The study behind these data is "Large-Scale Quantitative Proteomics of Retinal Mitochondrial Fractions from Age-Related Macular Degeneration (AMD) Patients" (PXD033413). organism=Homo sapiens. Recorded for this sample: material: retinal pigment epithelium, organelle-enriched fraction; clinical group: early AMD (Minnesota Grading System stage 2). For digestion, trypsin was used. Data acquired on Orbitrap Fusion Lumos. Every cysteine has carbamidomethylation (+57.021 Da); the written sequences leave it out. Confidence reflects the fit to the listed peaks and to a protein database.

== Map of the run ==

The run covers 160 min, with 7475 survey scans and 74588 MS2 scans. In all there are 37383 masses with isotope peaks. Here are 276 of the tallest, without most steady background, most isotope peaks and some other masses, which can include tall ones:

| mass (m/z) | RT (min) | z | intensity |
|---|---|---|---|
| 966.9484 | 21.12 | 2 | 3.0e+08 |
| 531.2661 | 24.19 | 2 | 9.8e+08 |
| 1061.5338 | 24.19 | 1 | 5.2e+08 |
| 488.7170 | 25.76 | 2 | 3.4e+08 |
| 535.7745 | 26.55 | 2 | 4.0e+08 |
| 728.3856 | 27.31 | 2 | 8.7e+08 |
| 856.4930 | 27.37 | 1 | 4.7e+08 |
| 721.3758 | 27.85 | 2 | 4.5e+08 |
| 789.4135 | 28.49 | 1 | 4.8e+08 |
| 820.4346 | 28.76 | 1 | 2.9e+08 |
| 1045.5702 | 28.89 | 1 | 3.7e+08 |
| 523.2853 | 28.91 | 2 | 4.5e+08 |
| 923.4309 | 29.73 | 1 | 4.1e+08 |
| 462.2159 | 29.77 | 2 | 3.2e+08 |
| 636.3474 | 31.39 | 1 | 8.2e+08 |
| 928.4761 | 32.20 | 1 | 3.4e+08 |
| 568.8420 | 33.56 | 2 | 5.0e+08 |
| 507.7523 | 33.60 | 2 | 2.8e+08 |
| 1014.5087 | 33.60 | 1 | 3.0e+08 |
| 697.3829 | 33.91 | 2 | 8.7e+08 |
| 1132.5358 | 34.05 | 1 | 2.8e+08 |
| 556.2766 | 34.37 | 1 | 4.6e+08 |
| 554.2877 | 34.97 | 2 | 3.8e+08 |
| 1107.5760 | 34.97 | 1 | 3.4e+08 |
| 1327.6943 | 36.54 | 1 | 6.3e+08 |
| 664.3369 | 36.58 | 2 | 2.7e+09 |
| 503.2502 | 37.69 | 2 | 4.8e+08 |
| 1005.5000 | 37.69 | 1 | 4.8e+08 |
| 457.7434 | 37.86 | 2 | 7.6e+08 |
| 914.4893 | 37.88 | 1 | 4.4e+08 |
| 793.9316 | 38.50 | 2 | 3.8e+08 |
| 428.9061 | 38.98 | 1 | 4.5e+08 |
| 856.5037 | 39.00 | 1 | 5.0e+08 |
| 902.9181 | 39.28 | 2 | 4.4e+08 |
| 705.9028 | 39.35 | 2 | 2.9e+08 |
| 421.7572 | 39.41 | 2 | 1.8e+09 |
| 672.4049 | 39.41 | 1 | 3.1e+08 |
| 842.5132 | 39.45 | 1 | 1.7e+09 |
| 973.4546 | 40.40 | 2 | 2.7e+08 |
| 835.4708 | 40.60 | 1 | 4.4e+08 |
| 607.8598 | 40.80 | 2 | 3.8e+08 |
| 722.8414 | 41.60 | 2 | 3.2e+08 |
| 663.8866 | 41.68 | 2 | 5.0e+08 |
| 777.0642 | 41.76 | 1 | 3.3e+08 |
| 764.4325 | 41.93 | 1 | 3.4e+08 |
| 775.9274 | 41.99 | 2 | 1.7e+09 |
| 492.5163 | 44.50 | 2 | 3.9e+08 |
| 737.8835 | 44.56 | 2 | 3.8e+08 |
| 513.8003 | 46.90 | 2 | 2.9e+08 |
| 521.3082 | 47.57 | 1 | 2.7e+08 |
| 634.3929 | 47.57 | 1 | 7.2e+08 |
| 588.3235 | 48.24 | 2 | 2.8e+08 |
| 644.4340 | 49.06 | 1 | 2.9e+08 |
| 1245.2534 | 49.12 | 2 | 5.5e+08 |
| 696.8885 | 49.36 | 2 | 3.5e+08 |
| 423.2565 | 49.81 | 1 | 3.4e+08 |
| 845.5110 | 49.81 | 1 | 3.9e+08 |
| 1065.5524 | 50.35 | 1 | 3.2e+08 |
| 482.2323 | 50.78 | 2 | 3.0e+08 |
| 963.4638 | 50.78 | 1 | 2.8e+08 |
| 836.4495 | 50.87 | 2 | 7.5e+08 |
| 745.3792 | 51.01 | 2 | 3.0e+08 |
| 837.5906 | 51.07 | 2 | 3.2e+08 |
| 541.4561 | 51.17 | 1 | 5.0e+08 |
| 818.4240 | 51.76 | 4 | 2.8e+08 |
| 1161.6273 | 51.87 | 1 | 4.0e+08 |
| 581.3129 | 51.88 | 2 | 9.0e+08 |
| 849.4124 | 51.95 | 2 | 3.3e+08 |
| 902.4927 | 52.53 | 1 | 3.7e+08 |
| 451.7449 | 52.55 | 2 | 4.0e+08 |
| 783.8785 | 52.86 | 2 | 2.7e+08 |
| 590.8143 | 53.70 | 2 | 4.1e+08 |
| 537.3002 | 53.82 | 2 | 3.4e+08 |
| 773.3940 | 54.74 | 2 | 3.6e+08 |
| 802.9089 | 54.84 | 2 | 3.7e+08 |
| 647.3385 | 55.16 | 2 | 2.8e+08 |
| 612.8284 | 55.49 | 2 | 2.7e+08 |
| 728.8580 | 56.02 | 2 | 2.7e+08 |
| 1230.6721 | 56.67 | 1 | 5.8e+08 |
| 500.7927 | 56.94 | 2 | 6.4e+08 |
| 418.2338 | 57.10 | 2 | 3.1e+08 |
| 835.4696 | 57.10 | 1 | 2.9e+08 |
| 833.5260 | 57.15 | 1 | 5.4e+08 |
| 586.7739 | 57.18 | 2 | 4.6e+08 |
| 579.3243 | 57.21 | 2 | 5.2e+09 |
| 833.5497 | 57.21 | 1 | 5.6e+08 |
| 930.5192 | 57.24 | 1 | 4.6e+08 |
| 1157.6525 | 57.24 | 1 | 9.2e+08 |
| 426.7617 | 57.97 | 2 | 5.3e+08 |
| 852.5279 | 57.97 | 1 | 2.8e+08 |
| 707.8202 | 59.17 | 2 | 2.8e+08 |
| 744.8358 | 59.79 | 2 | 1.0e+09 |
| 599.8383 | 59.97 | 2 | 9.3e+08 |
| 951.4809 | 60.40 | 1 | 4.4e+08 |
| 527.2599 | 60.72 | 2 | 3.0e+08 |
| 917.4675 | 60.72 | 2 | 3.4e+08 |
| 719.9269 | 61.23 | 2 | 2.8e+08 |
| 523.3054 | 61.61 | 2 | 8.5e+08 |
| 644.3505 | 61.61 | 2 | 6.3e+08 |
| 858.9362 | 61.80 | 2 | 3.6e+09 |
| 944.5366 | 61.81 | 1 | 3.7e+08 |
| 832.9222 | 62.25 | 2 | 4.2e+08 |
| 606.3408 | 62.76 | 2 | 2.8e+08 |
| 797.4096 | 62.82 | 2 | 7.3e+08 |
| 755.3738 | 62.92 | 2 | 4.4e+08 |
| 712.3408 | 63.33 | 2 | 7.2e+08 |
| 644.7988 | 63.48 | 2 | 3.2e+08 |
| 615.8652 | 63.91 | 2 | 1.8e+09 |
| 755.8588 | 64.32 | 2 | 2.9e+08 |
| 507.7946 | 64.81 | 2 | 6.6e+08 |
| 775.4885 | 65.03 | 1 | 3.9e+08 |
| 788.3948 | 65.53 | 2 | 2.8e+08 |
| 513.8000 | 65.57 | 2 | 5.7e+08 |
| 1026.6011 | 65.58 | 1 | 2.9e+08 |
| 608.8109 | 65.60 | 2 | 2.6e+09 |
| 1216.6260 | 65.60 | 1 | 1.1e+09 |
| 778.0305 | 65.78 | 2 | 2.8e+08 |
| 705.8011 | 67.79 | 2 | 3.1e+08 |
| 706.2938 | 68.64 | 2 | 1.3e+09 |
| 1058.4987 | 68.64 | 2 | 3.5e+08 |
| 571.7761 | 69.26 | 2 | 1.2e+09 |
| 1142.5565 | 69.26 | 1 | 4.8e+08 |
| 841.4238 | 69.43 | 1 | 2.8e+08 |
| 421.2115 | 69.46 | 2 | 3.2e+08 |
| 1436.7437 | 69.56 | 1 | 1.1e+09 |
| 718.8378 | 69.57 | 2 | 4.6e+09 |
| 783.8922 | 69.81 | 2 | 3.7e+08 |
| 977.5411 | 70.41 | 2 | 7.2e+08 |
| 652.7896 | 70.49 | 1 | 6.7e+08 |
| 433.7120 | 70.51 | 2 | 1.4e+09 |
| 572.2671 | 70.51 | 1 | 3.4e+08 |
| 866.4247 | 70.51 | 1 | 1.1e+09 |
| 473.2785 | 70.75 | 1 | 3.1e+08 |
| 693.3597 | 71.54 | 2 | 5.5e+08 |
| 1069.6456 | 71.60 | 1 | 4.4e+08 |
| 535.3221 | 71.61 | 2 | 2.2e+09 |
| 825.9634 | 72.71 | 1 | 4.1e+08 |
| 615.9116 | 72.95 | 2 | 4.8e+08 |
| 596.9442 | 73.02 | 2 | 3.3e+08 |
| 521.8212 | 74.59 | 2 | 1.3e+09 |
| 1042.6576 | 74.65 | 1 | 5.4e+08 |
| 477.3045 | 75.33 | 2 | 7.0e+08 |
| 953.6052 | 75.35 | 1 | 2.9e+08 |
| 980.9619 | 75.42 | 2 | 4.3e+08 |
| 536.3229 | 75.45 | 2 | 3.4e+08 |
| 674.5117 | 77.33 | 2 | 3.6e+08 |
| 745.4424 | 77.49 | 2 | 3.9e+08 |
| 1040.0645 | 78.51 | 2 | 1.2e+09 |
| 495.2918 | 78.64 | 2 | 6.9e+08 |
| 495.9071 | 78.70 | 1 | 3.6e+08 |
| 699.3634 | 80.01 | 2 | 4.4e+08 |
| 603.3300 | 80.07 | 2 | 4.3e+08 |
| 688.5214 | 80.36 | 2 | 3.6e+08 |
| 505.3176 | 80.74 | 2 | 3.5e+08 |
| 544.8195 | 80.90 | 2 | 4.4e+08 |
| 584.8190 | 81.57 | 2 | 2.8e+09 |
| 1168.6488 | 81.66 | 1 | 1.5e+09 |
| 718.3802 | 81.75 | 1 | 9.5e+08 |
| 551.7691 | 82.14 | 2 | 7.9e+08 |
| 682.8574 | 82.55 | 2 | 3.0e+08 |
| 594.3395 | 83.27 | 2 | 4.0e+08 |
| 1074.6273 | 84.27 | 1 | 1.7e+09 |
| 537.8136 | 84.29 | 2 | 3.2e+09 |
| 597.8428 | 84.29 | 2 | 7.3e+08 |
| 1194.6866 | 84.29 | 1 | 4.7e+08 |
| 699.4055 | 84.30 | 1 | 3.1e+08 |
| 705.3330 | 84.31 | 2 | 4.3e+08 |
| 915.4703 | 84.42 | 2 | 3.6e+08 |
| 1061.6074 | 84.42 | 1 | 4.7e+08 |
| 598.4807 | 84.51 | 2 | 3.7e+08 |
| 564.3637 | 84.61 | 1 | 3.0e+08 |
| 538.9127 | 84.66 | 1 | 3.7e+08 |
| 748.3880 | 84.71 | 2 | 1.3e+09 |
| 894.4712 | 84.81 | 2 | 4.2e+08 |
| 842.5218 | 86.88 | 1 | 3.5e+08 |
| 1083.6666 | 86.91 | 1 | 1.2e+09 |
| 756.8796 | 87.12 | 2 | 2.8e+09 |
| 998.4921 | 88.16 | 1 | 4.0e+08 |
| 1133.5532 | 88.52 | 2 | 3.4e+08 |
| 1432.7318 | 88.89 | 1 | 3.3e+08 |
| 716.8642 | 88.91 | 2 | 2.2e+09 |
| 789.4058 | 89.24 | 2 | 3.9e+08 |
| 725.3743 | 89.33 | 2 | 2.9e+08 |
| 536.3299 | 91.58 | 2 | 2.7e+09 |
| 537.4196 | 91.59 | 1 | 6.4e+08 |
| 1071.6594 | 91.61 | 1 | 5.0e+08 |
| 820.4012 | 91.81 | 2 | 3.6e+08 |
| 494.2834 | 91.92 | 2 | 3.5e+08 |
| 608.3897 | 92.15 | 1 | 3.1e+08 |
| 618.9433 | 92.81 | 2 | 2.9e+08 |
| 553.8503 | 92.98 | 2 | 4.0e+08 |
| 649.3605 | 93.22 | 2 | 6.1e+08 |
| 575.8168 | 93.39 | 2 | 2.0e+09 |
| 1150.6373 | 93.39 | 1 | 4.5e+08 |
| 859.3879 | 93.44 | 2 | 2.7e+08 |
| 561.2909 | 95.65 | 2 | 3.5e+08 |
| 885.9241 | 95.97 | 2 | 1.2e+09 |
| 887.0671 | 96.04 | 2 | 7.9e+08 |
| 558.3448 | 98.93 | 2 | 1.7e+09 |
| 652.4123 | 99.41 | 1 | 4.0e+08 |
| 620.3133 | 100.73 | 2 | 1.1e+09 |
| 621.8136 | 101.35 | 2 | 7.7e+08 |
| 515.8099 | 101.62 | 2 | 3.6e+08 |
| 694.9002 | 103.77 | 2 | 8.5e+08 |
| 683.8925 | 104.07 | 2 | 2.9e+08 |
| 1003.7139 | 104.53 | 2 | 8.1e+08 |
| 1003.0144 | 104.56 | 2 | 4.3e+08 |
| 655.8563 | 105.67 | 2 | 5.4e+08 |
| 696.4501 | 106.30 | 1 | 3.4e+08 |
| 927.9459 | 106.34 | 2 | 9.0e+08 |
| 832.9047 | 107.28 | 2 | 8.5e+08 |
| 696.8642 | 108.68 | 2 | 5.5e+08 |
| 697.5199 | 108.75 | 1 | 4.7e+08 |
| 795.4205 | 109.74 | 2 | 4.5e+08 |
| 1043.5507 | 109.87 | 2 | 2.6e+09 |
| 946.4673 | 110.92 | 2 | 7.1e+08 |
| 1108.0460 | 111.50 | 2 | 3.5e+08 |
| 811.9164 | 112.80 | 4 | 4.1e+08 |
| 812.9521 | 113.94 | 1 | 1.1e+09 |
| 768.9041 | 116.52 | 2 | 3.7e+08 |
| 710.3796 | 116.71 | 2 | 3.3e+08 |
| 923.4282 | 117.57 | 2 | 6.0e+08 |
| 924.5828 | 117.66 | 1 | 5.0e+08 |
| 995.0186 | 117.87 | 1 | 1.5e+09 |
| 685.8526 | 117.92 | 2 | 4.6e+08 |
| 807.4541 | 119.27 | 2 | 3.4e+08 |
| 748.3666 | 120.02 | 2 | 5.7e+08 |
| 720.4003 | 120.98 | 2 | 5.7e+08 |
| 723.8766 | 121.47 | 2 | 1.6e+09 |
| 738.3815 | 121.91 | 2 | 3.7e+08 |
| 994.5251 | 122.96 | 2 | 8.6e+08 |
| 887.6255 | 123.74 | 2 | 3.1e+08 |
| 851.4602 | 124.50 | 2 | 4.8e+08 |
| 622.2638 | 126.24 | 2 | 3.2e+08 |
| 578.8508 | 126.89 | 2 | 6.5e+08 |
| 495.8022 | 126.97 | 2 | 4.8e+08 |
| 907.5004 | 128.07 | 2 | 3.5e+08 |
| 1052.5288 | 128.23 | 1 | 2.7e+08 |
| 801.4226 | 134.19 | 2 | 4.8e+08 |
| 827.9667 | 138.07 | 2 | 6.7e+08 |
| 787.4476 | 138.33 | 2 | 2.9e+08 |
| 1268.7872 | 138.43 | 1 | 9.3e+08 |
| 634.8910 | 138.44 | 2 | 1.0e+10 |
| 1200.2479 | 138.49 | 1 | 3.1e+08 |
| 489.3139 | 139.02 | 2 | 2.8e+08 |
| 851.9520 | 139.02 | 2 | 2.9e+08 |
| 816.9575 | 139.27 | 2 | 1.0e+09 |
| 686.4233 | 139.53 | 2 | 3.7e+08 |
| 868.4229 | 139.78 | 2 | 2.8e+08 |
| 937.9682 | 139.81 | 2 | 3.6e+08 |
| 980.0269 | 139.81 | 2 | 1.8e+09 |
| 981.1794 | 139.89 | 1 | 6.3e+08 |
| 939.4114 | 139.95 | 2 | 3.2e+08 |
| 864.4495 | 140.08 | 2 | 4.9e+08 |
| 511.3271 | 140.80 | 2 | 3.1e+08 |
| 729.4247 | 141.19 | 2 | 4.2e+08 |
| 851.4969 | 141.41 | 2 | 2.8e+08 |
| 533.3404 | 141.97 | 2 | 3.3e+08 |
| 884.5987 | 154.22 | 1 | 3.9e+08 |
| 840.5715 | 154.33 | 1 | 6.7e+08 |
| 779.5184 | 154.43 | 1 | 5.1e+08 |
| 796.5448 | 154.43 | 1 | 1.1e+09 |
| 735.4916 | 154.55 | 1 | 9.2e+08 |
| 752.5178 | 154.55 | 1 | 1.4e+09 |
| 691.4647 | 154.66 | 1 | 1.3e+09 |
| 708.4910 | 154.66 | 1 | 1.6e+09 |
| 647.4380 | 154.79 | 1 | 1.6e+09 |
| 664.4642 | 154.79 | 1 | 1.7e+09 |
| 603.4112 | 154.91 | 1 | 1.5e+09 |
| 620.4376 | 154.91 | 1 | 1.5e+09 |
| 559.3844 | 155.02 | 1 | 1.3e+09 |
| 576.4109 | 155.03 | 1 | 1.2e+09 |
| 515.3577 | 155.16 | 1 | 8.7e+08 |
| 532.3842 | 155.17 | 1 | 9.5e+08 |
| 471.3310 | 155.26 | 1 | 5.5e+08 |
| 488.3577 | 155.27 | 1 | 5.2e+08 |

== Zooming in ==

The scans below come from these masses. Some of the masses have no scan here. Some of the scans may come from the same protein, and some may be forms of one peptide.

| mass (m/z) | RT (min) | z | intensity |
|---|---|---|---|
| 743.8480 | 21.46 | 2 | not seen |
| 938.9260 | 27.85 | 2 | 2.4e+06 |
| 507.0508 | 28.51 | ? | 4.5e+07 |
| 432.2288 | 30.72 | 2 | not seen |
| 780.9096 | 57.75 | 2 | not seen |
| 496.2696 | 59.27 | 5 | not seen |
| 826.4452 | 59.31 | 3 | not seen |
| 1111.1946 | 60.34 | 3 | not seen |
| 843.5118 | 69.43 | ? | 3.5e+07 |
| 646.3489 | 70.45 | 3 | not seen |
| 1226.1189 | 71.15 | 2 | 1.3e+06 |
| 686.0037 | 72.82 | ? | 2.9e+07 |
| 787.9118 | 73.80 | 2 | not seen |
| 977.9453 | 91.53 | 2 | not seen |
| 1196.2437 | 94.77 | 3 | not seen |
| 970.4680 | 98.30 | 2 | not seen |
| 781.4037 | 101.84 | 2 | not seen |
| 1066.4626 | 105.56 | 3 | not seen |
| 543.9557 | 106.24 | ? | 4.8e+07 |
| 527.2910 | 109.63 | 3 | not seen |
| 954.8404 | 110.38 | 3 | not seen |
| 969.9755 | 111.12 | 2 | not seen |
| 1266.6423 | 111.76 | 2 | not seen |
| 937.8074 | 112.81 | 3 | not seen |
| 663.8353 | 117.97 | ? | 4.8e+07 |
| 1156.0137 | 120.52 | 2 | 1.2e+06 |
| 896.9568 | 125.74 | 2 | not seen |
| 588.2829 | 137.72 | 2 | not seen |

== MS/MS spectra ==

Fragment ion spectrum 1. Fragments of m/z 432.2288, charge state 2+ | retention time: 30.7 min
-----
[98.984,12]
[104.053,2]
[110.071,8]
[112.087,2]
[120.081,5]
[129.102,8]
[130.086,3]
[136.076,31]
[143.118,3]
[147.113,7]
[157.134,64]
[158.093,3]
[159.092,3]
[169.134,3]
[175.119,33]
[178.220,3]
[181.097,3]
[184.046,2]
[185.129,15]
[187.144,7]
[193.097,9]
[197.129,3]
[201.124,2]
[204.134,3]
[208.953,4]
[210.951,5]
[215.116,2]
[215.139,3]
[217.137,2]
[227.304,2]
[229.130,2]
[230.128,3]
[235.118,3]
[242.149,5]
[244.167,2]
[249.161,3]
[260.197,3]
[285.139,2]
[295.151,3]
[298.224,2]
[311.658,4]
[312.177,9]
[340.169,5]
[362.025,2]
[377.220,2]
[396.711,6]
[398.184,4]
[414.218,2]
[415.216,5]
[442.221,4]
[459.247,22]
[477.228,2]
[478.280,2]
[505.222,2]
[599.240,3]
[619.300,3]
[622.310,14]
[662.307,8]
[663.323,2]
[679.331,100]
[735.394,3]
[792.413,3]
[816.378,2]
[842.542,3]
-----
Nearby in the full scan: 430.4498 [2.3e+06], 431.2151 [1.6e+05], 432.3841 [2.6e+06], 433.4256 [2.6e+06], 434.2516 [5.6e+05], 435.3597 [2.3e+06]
Proposed peptide: ALGYFHR 0.99
Protein: Regulator of microtubule dynamics protein 1 (RMDN1, Q96DB5)
Fragment assignments: 175.12 (y1 +R) | 312.18 (y2 +H) | 459.25 (y3 +F) | 622.31 (y4 +Y) | 311.66 (y4^2+) | 679.33 (y5 +G) | 340.17 (y5^2+) | 792.41 (y6 +L) | 396.71 (y6^2+) | 185.13 (b2 +AL) | 242.15 (b3 +G) | 158.09 (y1-17) | 295.15 (y2-17) | 442.22 (y3-17) | 662.31 (y5-17) | 157.13 (a2) | 505.22 (internal GYFH) | 110.07 (imm H) | 112.09 (imm R-17) | 120.08 (imm F) | 136.08 (imm Y)

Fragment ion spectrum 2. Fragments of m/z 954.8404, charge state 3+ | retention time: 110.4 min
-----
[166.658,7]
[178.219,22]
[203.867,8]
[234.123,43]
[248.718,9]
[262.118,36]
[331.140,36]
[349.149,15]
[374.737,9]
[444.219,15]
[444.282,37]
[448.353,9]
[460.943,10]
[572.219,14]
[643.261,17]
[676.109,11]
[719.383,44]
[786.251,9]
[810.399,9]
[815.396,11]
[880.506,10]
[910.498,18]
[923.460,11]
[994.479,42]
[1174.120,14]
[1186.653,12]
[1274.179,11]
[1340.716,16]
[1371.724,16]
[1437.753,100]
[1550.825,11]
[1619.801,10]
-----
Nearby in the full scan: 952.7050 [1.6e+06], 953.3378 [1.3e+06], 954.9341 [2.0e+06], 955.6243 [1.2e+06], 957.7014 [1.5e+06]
Proposed peptide: unassigned

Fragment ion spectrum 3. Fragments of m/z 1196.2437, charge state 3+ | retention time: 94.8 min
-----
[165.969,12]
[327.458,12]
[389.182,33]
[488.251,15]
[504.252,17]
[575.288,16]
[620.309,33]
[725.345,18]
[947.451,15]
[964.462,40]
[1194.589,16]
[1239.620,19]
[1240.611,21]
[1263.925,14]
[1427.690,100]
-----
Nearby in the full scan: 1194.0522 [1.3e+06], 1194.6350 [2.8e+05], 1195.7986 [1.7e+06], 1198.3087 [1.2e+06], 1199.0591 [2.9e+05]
Proposed peptide: LFPNSTMVGTGMAPEGISQNEVVYSLMAELGWR isolated at M+2 0.25
Protein: Alpha-N-acetylglucosaminidase (NAGLU, P54802), if the peptide is right
Fragment assignments: 488.25 (y8^2+) | 1240.61 (y22^2+) | 947.45 (b9)

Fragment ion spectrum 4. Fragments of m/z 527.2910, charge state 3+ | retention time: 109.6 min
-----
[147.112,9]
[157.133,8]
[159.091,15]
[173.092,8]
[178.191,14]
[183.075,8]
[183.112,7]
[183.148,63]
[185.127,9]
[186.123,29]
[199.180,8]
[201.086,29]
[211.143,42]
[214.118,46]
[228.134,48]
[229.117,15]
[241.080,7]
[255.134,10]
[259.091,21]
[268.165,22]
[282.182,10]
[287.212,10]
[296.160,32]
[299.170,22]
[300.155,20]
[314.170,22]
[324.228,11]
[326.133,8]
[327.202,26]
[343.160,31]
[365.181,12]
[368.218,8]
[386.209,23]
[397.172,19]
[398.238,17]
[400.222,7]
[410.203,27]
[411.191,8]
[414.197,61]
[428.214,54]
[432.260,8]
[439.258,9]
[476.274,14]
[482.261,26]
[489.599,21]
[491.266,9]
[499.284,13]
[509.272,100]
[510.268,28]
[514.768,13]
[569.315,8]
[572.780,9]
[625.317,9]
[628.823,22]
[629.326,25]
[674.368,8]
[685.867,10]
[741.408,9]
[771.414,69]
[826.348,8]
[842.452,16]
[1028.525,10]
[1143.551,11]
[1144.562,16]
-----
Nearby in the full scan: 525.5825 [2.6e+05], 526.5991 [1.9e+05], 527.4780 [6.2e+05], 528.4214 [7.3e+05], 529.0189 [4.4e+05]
Proposed peptide: LPILDWAPHYNLK 0.99
Protein: Anion exchange transporter (SLC26A7, Q8TE54)
Fragment assignments: 147.11 (y1 +K) | 674.37 (y5) | 771.41 (y6 +P) | 386.21 (y6^2+) | 842.45 (y7 +A) | 1028.53 (y8 +W) | 514.77 (y8^2+) | 1143.55 (y9 +D) | 628.82 (y10^2+ +L) | 489.60 (y12^3+ +PI) | 211.14 (b2 +LP) | 324.23 (b3 +I) | 183.15 (a2) | 159.09 (imm W) | 629.33 (y10^2+ isotope)

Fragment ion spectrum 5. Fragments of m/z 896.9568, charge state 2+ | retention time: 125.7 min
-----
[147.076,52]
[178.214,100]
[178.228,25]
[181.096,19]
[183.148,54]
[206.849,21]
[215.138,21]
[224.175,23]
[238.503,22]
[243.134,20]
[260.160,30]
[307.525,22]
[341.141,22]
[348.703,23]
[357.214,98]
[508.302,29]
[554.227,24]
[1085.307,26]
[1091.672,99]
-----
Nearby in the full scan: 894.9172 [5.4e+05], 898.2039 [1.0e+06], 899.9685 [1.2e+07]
Proposed peptide: EIYQTQGIFLDQPLQ 0.90
Protein: Triacylglycerol hydrolase DDHD2 (DDHD2, O94830)
Fragment assignments: 147.08 (y1 +Q) | 260.16 (y2 +L) | 357.21 (y3 +P) | 243.13 (b2 +EI) | 215.14 (a2)

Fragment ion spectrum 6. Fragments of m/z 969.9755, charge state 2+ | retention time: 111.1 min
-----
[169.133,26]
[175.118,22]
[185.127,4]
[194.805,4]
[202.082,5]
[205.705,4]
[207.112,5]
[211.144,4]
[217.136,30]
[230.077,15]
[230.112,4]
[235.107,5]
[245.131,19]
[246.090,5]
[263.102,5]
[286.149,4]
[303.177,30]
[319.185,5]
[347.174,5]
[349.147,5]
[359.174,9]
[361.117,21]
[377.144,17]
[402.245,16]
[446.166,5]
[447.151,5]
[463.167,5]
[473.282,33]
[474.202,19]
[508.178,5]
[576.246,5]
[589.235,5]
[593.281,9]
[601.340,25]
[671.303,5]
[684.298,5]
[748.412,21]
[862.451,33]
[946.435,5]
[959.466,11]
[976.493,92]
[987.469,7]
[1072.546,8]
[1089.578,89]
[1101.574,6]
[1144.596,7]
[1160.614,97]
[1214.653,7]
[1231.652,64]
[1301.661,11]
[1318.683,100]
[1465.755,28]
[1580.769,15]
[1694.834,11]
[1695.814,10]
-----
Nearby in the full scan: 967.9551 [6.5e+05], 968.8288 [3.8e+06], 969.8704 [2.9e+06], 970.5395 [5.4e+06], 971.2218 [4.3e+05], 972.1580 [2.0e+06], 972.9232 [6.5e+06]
Proposed peptide: LMNDFSAALNNFQAVQR 0.99
Protein: Syntaxin-12 (STX12, Q86Y82)
Fragment assignments: 175.12 (y1 +R) | 303.18 (y2 +Q) | 402.25 (y3 +V) | 473.28 (y4 +A) | 601.34 (y5 +Q) | 748.41 (y6 +F) | 862.45 (y7 +N) | 976.49 (y8 +N) | 1089.58 (y9 +L) | 1160.61 (y10 +A) | 1231.65 (y11 +A) | 1318.68 (y12 +S) | 1465.76 (y13 +F) | 1580.77 (y14 +D) | 1694.83 (y15 +N) | 245.13 (b2 +LM) | 359.17 (b3 +N) | 474.20 (b4 +D) | 286.15 (y2-17) | 959.47 (y8-17) | 1072.55 (y9-17) | 1301.66 (y12-17) | 946.44 (b9-17) | 217.14 (a2) | 185.13 (internal AL) | 202.08 (internal ND-28) | 207.11 (internal FS-28) | 230.08 (internal ND) | 230.11 (internal SAA) | 235.11 (internal FS) | 246.09 (internal MN) | 263.10 (internal DF) | 361.12 (internal MND) | 377.14 (internal NDF)

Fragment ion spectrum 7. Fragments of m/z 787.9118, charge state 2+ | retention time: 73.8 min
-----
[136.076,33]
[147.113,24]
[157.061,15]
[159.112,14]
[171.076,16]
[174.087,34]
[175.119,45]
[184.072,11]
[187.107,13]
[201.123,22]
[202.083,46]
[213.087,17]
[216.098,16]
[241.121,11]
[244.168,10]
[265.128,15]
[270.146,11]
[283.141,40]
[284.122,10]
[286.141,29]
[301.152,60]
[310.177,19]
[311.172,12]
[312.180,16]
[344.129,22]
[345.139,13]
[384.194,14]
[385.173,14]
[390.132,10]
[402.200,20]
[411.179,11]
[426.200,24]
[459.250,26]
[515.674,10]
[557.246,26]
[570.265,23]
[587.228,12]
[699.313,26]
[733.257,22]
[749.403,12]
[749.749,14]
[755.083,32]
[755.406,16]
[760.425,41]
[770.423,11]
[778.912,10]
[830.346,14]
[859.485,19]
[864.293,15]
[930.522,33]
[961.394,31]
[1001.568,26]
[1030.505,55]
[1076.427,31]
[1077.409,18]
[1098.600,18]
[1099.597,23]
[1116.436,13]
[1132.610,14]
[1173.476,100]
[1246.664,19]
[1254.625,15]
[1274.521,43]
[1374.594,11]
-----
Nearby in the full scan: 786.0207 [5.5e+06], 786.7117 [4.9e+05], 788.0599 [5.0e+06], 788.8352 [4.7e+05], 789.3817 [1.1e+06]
Proposed peptide: QSLNMAAVGITENVK 0.99
Protein: Guanine nucleotide exchange factor DBS (MCF2L, O15068)
Fragment assignments: 147.11 (y1 +K) | 760.43 (y7) | 859.49 (y8 +V) | 930.52 (y9 +A) | 1001.57 (y10 +A) | 1132.61 (y11 +M) | 1246.66 (y12 +N) | 216.10 (b2 +QS) | 311.17 (b3-18) | 426.20 (b4-17) | 557.25 (b5-17) | 699.31 (b7-17) | 778.91 (p-18^2+) | 345.14 (internal TEN)
Probable second peptide in the scan: NSVTPDMMEEMYK [z=2] - 202.08 (b2) | 301.15 (b3) | 310.18 (y2) | 402.20 (b4) | 830.35 (y6) | 1274.52 (y10)

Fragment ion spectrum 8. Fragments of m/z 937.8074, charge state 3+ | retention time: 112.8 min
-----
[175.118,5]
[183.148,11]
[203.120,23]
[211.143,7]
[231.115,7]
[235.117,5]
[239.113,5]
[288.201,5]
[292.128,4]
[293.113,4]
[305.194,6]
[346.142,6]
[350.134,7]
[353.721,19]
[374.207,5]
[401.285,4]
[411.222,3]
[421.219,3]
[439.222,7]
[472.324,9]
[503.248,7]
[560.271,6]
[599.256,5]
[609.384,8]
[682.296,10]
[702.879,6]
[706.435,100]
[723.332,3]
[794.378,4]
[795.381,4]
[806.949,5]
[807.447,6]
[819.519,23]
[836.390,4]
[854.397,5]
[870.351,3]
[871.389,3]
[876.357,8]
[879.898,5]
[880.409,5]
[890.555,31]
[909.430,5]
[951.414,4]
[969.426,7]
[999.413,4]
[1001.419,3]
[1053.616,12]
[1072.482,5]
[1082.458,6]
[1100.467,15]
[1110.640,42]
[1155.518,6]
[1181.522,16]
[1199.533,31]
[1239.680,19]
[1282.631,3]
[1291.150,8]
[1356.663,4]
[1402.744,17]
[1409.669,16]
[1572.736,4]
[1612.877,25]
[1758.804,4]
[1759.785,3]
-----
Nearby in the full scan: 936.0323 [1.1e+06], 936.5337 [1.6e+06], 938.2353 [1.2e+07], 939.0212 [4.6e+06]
Proposed peptide: VMDSGDGVTHTVPIYEGYALPHAILR 0.99
Protein: Actin, cytoplasmic 2 (ACTG1, P63261) (or a close relative)
Fragment assignments: 175.12 (y1 +R) | 288.20 (y2 +L) | 401.29 (y3 +I) | 472.32 (y4 +A) | 609.38 (y5 +H) | 305.19 (y5^2+) | 706.44 (y6 +P) | 353.72 (y6^2+) | 819.52 (y7 +L) | 890.56 (y8 +A) | 1053.62 (y9 +Y) | 1110.64 (y10 +G) | 1239.68 (y11 +E) | 1402.74 (y12 +Y) | 1612.88 (y14 +PI) | 806.95 (y14^2+) | 1291.15 (y24^2+) | 1356.66 (y25^2+ +M) | 231.12 (b2 +VM) | 346.14 (b3 +D) | 999.41 (b10) | 1100.47 (b11 +T) | 1199.53 (b12 +V) | 1409.67 (b14 +PI) | 1572.74 (b15 +Y) | 1758.80 (b17 +EG) | 879.90 (b17^2+) | 1282.63 (y24-17^2+) | 1082.46 (b11-18) | 1181.52 (b12-18) | 203.12 (a2) | 183.15 (internal PI-28) | 211.14 (internal PI) | 235.12 (internal PH) | 239.11 (internal TH) | 292.13 (internal GYA) | 293.11 (internal YE) | 350.13 (internal YEG) | 374.21 (internal PIY) | 503.25 (internal PIYE) | 560.27 (internal PIYEG) | 723.33 (internal PIYEGY) | 807.45 (y14^2+ isotope)

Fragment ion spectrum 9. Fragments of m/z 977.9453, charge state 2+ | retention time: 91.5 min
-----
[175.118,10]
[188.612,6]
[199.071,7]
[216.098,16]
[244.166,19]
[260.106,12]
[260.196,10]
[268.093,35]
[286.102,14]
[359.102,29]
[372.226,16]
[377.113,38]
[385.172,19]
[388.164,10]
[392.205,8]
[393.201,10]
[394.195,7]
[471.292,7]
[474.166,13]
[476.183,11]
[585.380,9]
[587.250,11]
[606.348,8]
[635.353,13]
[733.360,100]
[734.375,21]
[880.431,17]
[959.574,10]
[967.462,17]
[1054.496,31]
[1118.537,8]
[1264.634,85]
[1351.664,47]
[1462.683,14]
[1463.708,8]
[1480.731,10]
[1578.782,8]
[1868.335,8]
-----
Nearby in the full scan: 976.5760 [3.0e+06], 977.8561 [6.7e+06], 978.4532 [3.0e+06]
Proposed peptide: DTCVQSPISSFPCTDLK 0.99
Protein: Beta/gamma crystallin domain-containing protein 1 (CRYBG1, Q9Y4K1)
Fragment assignments: 260.20 (y2 +LK) | 733.36 (y6) | 880.43 (y7 +F) | 967.46 (y8 +S) | 1054.50 (y9 +S) | 1264.63 (y11 +PI) | 1351.66 (y12 +S) | 1578.78 (y14 +VQ) | 377.11 (b3 +DTC) | 476.18 (b4 +V) | 1462.68 (y13-17) | 199.07 (b2-18) | 359.10 (b3-18) | 216.10 (internal QS) | 260.11 (internal CV) | 474.17 (internal PCTD) | 587.25 (internal PCTDL)

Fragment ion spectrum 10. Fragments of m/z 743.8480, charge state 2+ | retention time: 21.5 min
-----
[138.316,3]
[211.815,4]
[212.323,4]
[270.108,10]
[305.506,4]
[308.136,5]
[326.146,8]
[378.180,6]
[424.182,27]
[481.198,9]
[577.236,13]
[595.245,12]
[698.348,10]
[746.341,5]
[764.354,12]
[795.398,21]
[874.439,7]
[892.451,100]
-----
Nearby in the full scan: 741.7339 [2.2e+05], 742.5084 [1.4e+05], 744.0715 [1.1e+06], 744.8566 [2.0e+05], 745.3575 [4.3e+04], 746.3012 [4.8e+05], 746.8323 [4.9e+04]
Proposed peptide: GGGPGPGDPPPSETHK 0.90
Protein: Ras-related protein R-Ras (RRAS, P10301)
Fragment assignments: 698.35 (y6) | 795.40 (y7 +P) | 892.45 (y8 +P) | 326.15 (b5) | 595.25 (b8 +PGD) | 874.44 (y8-18) | 308.14 (b5-18) | 577.24 (b8-18) | 270.11 (internal PGD) | 424.18 (internal PGPGD)

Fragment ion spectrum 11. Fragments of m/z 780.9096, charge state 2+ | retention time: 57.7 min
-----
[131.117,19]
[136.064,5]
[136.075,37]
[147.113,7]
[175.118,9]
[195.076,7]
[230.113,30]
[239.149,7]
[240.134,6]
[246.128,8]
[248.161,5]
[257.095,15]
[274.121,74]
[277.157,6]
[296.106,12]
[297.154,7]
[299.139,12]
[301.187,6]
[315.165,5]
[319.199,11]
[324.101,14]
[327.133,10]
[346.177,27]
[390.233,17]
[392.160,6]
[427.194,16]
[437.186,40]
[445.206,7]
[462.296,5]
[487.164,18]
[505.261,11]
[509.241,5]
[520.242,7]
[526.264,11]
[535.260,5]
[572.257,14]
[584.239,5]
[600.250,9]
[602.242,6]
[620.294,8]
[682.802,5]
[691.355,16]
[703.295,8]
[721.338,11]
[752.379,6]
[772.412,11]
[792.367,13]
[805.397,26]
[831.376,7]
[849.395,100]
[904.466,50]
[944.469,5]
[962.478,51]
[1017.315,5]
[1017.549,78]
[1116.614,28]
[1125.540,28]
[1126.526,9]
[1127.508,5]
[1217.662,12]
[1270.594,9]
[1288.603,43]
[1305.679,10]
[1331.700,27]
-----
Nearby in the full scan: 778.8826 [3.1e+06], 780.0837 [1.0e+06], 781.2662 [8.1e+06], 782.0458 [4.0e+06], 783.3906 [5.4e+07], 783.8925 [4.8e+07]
Proposed peptide: TQNTVIVNGVAMASR 0.99
Protein: Transmembrane protein 176B (TMEM176B, Q3YBM2)
Fragment assignments: 175.12 (y1 +R) | 535.26 (y5) | 691.36 (y7 +GV) | 346.18 (y7^2+) | 805.40 (y8 +N) | 904.47 (y9 +V) | 1017.55 (y10 +I) | 1116.61 (y11 +V) | 1217.66 (y12 +T) | 1331.70 (y13 +N) | 230.11 (b2 +TQ) | 445.21 (b4 +NT) | 327.13 (b3-17) | 427.19 (b4-18) | 526.26 (b5-18) | 274.12 (internal AMA) | 297.15 (internal NTV-18) | 315.17 (internal NTV)

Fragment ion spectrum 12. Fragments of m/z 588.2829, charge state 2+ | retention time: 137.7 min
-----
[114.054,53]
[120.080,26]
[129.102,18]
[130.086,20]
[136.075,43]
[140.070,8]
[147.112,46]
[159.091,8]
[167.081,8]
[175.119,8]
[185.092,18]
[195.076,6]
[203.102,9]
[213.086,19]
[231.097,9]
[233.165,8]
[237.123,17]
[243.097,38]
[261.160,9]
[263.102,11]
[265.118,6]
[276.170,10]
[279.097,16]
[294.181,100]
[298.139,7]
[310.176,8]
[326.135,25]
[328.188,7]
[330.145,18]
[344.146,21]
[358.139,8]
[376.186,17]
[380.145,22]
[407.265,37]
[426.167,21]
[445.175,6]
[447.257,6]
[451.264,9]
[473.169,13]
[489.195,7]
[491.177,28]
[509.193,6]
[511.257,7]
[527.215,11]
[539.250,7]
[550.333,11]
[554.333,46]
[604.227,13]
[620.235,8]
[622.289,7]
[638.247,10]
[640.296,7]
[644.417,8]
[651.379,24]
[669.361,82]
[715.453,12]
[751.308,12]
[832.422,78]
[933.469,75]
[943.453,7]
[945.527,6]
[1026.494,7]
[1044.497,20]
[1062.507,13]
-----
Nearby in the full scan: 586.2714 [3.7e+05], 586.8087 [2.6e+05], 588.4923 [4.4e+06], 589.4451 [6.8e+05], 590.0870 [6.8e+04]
Proposed peptide: (ac)-AETYDFLFK 0.99
Protein: Ras-related protein Rab-4B (RAB4B, P61018)
Fragment assignments: 147.11 (y1 +K) | 294.18 (y2 +F) | 407.27 (y3 +L) | 554.33 (y4 +F) | 669.36 (y5 +D) | 832.42 (y6 +Y) | 933.47 (y7 +T) | 1062.51 (y8 +E) | 114.05 (b1 +(ac)-A) | 243.10 (b2 +E) | 344.15 (b3 +T) | 129.10 (y1-18) | 130.09 (y1-17) | 276.17 (y2-18) | 1044.50 (y8-18) | 326.14 (b3-18) | 489.20 (b4-18) | 604.23 (b5-18) | 203.10 (internal ET-28) | 213.09 (internal ET-18) | 231.10 (internal ET) | 233.17 (internal FL-28) | 237.12 (internal TY-28) | 261.16 (internal FL) | 263.10 (internal DF) | 265.12 (internal TY) | 279.10 (internal YD) | 376.19 (internal DFL) | 380.15 (internal TYD) | 426.17 (internal YDF) | 527.22 (internal TYDF) | 539.25 (internal YDFL) | 120.08 (imm F) | 136.08 (imm Y)

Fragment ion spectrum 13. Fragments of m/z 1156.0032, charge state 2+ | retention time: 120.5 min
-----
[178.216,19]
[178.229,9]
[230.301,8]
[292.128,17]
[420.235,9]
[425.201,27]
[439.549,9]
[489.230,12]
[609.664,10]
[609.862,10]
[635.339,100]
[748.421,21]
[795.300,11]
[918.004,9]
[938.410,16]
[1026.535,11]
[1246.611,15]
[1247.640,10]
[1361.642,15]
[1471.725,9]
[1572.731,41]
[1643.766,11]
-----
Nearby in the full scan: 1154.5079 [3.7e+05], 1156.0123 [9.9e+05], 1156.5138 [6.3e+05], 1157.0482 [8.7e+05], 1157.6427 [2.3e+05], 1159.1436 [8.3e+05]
Proposed peptide: YQTDCAPNN(deam)GYFMIPLYDK 0.98
Protein: BOS complex subunit NOMO2 (NOMO2, Q5JPE7) (or a close relative)
Fragment assignments: 425.20 (y3 +YDK) | 635.34 (y5 +PL) | 748.42 (y6 +I) | 1026.54 (y8 +FM) | 1246.61 (y10 +GY) | 1361.64 (y11 +N(deam)) | 1572.73 (y13 +PN) | 1643.77 (y14 +A) | 292.13 (b2 +YQ) | 489.23 (internal PLYD)

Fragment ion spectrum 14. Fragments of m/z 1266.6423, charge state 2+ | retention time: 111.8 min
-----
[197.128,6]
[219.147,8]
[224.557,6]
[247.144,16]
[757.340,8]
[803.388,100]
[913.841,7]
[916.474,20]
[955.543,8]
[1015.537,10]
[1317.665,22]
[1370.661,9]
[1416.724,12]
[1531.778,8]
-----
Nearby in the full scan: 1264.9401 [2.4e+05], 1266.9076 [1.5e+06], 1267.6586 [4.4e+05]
Proposed peptide: FVLPVESTQDVSSQVIPESSEVR 0.90
Protein: Beta/gamma crystallin domain-containing protein 1 (CRYBG1, Q9Y4K1)
Fragment assignments: 803.39 (y7) | 916.47 (y8 +I) | 1015.54 (y9 +V) | 1317.67 (y12 +SSQ) | 1416.72 (y13 +V) | 1531.78 (y14 +D) | 247.14 (b2 +FV) | 219.15 (a2) | 197.13 (internal PV)

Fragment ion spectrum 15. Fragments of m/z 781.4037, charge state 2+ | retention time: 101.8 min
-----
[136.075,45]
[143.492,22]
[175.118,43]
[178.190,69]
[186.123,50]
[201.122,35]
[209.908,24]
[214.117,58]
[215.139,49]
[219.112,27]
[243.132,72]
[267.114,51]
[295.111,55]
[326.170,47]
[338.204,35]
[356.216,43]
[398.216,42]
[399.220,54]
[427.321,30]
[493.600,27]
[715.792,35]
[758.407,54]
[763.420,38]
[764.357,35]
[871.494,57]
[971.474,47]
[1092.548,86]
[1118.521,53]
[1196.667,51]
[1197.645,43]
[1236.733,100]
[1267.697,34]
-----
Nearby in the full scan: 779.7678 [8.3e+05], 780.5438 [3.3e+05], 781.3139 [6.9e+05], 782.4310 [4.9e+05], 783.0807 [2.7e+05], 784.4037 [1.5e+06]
Proposed peptide: YMAPEVLEGAVNLR 0.90
Protein: Bone morphogenetic protein receptor type-2 (BMPR2, Q13873)
Fragment assignments: 175.12 (y1 +R) | 758.41 (y7) | 871.49 (y8 +L) | 1196.67 (y11 +PEV) | 1267.70 (y12 +A) | 295.11 (b2 +YM) | 267.11 (a2) | 326.17 (internal PEV) | 399.22 (internal VLEG) | 136.08 (imm Y)

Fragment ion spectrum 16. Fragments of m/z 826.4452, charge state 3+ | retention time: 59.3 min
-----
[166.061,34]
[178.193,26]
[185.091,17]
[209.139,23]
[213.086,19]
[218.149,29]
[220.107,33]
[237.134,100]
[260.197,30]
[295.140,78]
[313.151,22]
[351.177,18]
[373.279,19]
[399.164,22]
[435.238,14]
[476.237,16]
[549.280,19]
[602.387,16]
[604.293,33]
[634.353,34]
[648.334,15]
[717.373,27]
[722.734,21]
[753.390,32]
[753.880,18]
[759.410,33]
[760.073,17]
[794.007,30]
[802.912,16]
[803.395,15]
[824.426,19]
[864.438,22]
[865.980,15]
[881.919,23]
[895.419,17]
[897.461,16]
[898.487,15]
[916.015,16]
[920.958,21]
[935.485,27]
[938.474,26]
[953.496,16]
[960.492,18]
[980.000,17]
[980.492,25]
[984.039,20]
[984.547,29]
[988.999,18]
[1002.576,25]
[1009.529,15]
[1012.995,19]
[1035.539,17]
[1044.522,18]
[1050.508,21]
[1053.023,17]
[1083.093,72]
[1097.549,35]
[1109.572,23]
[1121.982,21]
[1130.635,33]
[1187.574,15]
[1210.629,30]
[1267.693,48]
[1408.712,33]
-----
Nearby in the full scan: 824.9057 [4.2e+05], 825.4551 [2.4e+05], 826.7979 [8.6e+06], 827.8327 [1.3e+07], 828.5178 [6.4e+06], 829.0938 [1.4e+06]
Proposed peptide: PSQPTHVNVHIHQESALTQLLK 0.99
Protein: Transmembrane protein 176B (TMEM176B, Q3YBM2)
Fragment assignments: 260.20 (y2 +LK) | 373.28 (y3 +L) | 602.39 (y5 +TQ) | 1002.58 (y9) | 1130.64 (y10 +Q) | 1267.69 (y11 +H) | 634.35 (y11^2+) | 865.98 (y15^2+) | 984.04 (y17^2+ +HV) | 1083.09 (y19^2+ +PT) | 185.09 (b2 +PS) | 313.15 (b3 +Q) | 960.49 (b9) | 1097.55 (b10 +H) | 549.28 (b10^2+) | 1210.63 (b11 +I) | 802.91 (b14^2+ +HQE) | 881.92 (b16^2+ +SA) | 938.47 (b17^2+ +L) | 989.00 (b18^2+ +T) | 1053.02 (b19^2+ +Q) | 1109.57 (b20^2+ +L) | 295.14 (b3-18) | 980.00 (b18-18^2+) | 980.49 (b18-17^2+) | 1044.52 (b19-17^2+) | 209.14 (internal HV-28) | 237.13 (internal HV) | 351.18 (internal HVN) | 984.55 (y17^2+ isotope)

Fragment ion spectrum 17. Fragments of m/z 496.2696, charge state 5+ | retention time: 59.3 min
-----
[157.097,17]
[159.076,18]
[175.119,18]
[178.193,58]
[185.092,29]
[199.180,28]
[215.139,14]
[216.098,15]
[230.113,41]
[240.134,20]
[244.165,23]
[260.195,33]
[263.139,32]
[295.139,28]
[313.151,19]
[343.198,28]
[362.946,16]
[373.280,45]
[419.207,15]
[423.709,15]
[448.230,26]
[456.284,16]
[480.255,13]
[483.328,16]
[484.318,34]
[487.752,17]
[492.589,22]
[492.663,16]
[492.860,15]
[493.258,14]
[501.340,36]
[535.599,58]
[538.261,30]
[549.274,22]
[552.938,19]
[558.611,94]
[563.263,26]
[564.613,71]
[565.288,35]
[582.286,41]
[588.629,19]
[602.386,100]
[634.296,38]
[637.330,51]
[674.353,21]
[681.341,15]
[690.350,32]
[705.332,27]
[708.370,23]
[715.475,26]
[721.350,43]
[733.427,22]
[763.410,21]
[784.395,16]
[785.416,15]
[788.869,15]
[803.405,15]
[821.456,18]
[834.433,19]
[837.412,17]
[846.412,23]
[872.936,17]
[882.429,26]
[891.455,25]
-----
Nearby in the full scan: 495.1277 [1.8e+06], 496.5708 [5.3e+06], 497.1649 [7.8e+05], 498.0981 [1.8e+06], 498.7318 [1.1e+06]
Same neutral mass as scan 16, at another charge and at about the same time. Shared peaks include scan 16's b2, b3, b10^2+, y2, y3 and y5.
Proposed peptide: PSQPTHVNVHIHQESALTQLLK 0.99
Protein: Transmembrane protein 176B (TMEM176B, Q3YBM2)
Fragment assignments: 260.20 (y2 +LK) | 373.28 (y3 +L) | 501.34 (y4 +Q) | 602.39 (y5 +T) | 715.48 (y6 +L) | 185.09 (b2 +PS) | 313.15 (b3 +Q) | 549.27 (b10^2+) | 674.35 (b12^2+ +IH) | 492.59 (b13^3+ +Q) | 535.60 (b14^3+ +E) | 846.41 (b15^2+ +S) | 564.61 (b15^3+) | 483.33 (y4-18) | 484.32 (y4-17) | 295.14 (b3-18) | 837.41 (b15-18^2+) | 872.94 (b16-18^2+) | 157.10 (a2) | 492.66 (p-18^5+) | 492.86 (p-17^5+) | 343.20 (internal LTQ) | 456.28 (internal LTQL)

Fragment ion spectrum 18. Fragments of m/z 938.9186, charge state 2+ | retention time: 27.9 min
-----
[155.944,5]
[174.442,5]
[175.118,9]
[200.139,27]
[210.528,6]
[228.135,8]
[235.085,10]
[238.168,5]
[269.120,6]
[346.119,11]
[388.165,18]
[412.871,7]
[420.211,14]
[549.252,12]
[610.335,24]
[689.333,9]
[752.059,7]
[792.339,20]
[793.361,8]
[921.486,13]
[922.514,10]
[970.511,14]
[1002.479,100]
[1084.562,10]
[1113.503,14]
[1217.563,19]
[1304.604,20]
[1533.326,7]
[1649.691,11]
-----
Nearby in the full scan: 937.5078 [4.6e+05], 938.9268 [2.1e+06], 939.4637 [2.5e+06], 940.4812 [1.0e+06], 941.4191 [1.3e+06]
Proposed peptide: NLCGQSSQPLNEEGSEK 0.99
Protein: Transmembrane protein 176B (TMEM176B, Q3YBM2)
Fragment assignments: 420.21 (y4) | 549.25 (y5 +E) | 792.34 (y7 +NE) | 1002.48 (y9 +PL) | 1217.56 (y11 +SQ) | 1304.60 (y12 +S) | 1649.69 (y15 +CGQ) | 228.14 (b2 +NL) | 388.17 (b3 +C) | 1113.50 (y10-17) | 200.14 (a2) | 346.12 (internal CGQ)

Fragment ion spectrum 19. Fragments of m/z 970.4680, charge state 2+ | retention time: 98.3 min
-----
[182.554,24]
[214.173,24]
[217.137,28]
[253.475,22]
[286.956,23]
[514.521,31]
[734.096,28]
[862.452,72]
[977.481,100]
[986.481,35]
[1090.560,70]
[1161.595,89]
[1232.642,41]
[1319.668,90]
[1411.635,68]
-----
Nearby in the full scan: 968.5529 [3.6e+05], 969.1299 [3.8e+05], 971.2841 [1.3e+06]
Relative to scan 6, this peptide measures about 0.98 Da heavier. Shared peaks include scan 6's y7. Shifted by that mass: scan 6's y8 to 977.48, y9 to 1090.56, y10 to 1161.60, y11 to 1232.64, y12 to 1319.67.
Proposed peptide: LMNDFSAALN(deam)NFQAVQR 0.90
Protein: Syntaxin-12 (STX12, Q86Y82)
Fragment assignments: 862.45 (y7) | 977.48 (y8 +N(deam)) | 1090.56 (y9 +L) | 1161.60 (y10 +A) | 1232.64 (y11 +A) | 1319.67 (y12 +S) | 217.14 (a2)

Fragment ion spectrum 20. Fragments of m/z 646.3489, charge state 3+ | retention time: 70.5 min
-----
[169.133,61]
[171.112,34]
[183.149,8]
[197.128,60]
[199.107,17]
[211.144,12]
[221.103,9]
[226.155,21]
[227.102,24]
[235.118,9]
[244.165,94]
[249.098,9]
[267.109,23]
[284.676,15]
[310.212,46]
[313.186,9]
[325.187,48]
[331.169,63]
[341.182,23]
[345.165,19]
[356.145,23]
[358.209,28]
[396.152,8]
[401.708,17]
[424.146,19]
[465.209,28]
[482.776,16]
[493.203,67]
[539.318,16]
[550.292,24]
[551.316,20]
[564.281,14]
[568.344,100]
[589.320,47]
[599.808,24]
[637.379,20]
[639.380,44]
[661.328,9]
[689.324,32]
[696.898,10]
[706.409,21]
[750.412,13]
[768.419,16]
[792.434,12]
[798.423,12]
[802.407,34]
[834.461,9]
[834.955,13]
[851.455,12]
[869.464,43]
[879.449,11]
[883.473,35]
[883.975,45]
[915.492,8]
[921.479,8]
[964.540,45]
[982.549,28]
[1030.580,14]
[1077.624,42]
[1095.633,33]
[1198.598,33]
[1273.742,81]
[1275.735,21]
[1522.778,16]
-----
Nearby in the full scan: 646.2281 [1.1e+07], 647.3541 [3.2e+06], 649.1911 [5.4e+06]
Proposed peptide: unassigned

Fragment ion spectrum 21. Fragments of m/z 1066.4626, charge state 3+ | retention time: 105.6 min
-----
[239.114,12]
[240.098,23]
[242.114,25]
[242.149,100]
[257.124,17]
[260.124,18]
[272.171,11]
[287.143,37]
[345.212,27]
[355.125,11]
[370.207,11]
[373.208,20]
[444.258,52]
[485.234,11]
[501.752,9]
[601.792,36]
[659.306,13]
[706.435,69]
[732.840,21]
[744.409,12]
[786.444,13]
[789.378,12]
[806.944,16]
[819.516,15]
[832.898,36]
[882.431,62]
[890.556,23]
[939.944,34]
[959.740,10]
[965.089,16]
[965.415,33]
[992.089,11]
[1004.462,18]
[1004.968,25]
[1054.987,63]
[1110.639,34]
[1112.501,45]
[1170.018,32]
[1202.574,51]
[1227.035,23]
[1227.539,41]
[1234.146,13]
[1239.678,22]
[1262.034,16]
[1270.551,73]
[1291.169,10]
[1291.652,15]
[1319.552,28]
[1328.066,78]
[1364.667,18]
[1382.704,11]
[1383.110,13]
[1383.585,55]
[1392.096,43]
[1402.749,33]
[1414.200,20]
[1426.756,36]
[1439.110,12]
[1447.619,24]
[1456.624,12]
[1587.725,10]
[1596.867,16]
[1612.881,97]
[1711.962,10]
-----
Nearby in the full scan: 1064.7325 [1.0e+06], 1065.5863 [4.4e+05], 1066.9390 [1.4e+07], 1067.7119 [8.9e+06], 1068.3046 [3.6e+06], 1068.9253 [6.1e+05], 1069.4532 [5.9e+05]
Proposed peptide: (ac)-MLQQDSNDDTEDVSLFDAEEETTNRPR 0.99
Protein: Golgi apparatus membrane protein TVP23 homolog B (TVP23B, Q9NYZ1) (or a close relative)
Fragment assignments: 272.17 (y2 +PR) | 744.41 (y6) | 501.75 (y8^2+ +EE) | 1202.57 (y10 +AE) | 601.79 (y10^2+) | 659.31 (y11^2+ +D) | 732.84 (y12^2+ +F) | 789.38 (y13^2+ +L) | 832.90 (y14^2+ +S) | 882.43 (y15^2+ +V) | 939.94 (y16^2+ +D) | 1004.46 (y17^2+ +E) | 1054.99 (y18^2+ +T) | 1112.50 (y19^2+ +D) | 1170.02 (y20^2+ +D) | 1227.04 (y21^2+ +N) | 1270.55 (y22^2+ +S) | 1328.07 (y23^2+ +D) | 1392.10 (y24^2+ +Q) | 287.14 (b2 +(ac)-ML) | 1262.03 (y22-17^2+) | 1319.55 (y23-17^2+) | 1383.59 (y24-17^2+) | 242.15 (internal LQ) | 257.12 (internal QQ) | 370.21 (internal LQQ) | 485.23 (internal LQQD) | 1004.97 (y17^2+ isotope) | 1227.54 (y21^2+ isotope)
Probable second peptide in the scan: TTGIVM(ox)DSGDGVTHTVPIYEGYALPHAILR [z=3] - 260.12 (b3) | 373.21 (b4) | 706.44 (y6) | 819.52 (y7) | 890.56 (y8) | 1110.64 (y10) | 1239.68 (y11) | 1402.75 (y12) | 1587.73 (b16) | 1612.88 (y14)

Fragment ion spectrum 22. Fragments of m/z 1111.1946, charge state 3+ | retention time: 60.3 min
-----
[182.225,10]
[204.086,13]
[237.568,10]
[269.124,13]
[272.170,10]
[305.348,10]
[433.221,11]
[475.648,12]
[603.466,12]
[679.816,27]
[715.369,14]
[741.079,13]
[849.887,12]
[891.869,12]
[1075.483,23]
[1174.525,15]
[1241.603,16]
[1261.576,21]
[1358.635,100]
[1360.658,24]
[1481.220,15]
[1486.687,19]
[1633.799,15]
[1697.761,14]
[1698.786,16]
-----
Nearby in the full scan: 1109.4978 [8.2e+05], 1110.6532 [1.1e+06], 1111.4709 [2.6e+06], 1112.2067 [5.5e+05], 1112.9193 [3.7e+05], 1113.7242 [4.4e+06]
Proposed peptide: GAPGSPTQERPAGGLGEAPNGAPSVCAEEGSLGPR isolated at M+1 0.50; else GAPGSPTQERPAGGLGEAPN(deam)GAPSVCAEEGSLGPR 0.10
Either deamidation, or the instrument picked a heavier isotope.
Protein: Beta/gamma crystallin domain-containing protein 1 (CRYBG1, Q9Y4K1), if the peptide is right
Fragment assignments (best match): 272.17 (y2 +PR) | 715.37 (y7) | 1075.48 (y10 +CAE) | 1174.53 (y11 +V) | 1261.58 (y12 +S) | 1358.64 (y13 +P) | 679.82 (y13^2+) | 1486.69 (y15 +GA) | 1697.76 (y17 +PN) | 1481.22 (y30^2+) | 1633.80 (b18) | 269.12 (internal PNG)

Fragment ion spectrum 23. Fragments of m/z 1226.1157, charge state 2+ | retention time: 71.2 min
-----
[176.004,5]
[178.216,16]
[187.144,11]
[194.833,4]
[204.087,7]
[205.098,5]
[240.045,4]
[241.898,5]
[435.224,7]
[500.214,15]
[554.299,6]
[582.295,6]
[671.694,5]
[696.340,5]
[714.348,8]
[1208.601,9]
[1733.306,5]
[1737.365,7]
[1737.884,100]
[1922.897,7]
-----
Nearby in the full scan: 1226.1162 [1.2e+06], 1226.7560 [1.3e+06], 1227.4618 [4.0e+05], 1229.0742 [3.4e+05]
Proposed peptide: M(ox)APSRNGMVLKPHFHKDWQR 0.30; else MAPSRNGM(ox)VLKPHFHKDWQR 0.30
The site of the modification is ambiguous.
Protein: Large ribosomal subunit protein eL13 (RPL13, P26373), if the peptide is right
Fragment assignments (best match): nothing assigned

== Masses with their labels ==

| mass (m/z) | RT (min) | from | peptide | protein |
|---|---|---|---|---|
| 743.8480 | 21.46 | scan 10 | GGGPGPGDPPPSETHK | RRAS |
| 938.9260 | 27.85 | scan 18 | NLCGQSSQPLNEEGSEK | TMEM176B |
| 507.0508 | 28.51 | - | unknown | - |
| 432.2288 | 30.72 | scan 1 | ALGYFHR | RMDN1 |
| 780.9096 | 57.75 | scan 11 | TQNTVIVNGVAMASR | TMEM176B |
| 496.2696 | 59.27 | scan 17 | PSQPTHVNVHIHQESALTQLLK | TMEM176B |
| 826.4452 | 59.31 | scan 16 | PSQPTHVNVHIHQESALTQLLK | TMEM176B |
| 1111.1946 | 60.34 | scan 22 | GAPGSPTQERPAGGLGEAPNGAPSVCAEEGSLGPR isolated at M+1 (only a guess) | CRYBG1, if the peptide is right |
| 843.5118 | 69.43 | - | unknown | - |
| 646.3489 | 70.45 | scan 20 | unknown | - |
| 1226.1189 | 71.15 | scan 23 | M(ox)APSRNGMVLKPHFHKDWQR (only a guess) | RPL13, if the peptide is right |
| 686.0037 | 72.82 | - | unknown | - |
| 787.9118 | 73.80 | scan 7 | QSLNMAAVGITENVK | MCF2L |
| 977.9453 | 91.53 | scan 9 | DTCVQSPISSFPCTDLK | CRYBG1 |
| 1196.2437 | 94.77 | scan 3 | LFPNSTMVGTGMAPEGISQNEVVYSLMAELGWR isolated at M+2 (only a guess) | NAGLU, if the peptide is right |
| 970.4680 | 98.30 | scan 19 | LMNDFSAALN(deam)NFQAVQR | STX12 |
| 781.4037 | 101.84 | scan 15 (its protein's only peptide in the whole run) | YMAPEVLEGAVNLR | BMPR2 (rests on one peptide) |
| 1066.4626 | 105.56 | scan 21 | (ac)-MLQQDSNDDTEDVSLFDAEEETTNRPR | TVP23B (or a close relative) |
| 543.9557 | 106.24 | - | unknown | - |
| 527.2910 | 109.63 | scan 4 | LPILDWAPHYNLK | SLC26A7 |
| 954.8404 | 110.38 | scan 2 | unknown | - |
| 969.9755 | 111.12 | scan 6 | LMNDFSAALNNFQAVQR | STX12 |
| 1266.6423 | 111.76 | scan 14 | FVLPVESTQDVSSQVIPESSEVR | CRYBG1 |
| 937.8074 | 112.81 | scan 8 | VMDSGDGVTHTVPIYEGYALPHAILR | ACTG1 (or a close relative) |
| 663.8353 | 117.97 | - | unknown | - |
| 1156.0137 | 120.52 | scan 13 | YQTDCAPNN(deam)GYFMIPLYDK | NOMO2 (or a close relative) |
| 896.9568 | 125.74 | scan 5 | EIYQTQGIFLDQPLQ | DDHD2 |
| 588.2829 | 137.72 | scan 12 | (ac)-AETYDFLFK | RAB4B |

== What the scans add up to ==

- Scans 9 and 14: 2 peptides of Beta/gamma crystallin domain-containing protein 1 (CRYBG1, Q9Y4K1). These scans cover residues 887-903 and 960-982 of its 2131 residues. Scan 22 may belong here too.
- Scans 11, 16, 17 and 18: 3 peptides of Transmembrane protein 176B (TMEM176B, Q3YBM2). These scans cover residues 2-38 and 231-247 of its 270 residues.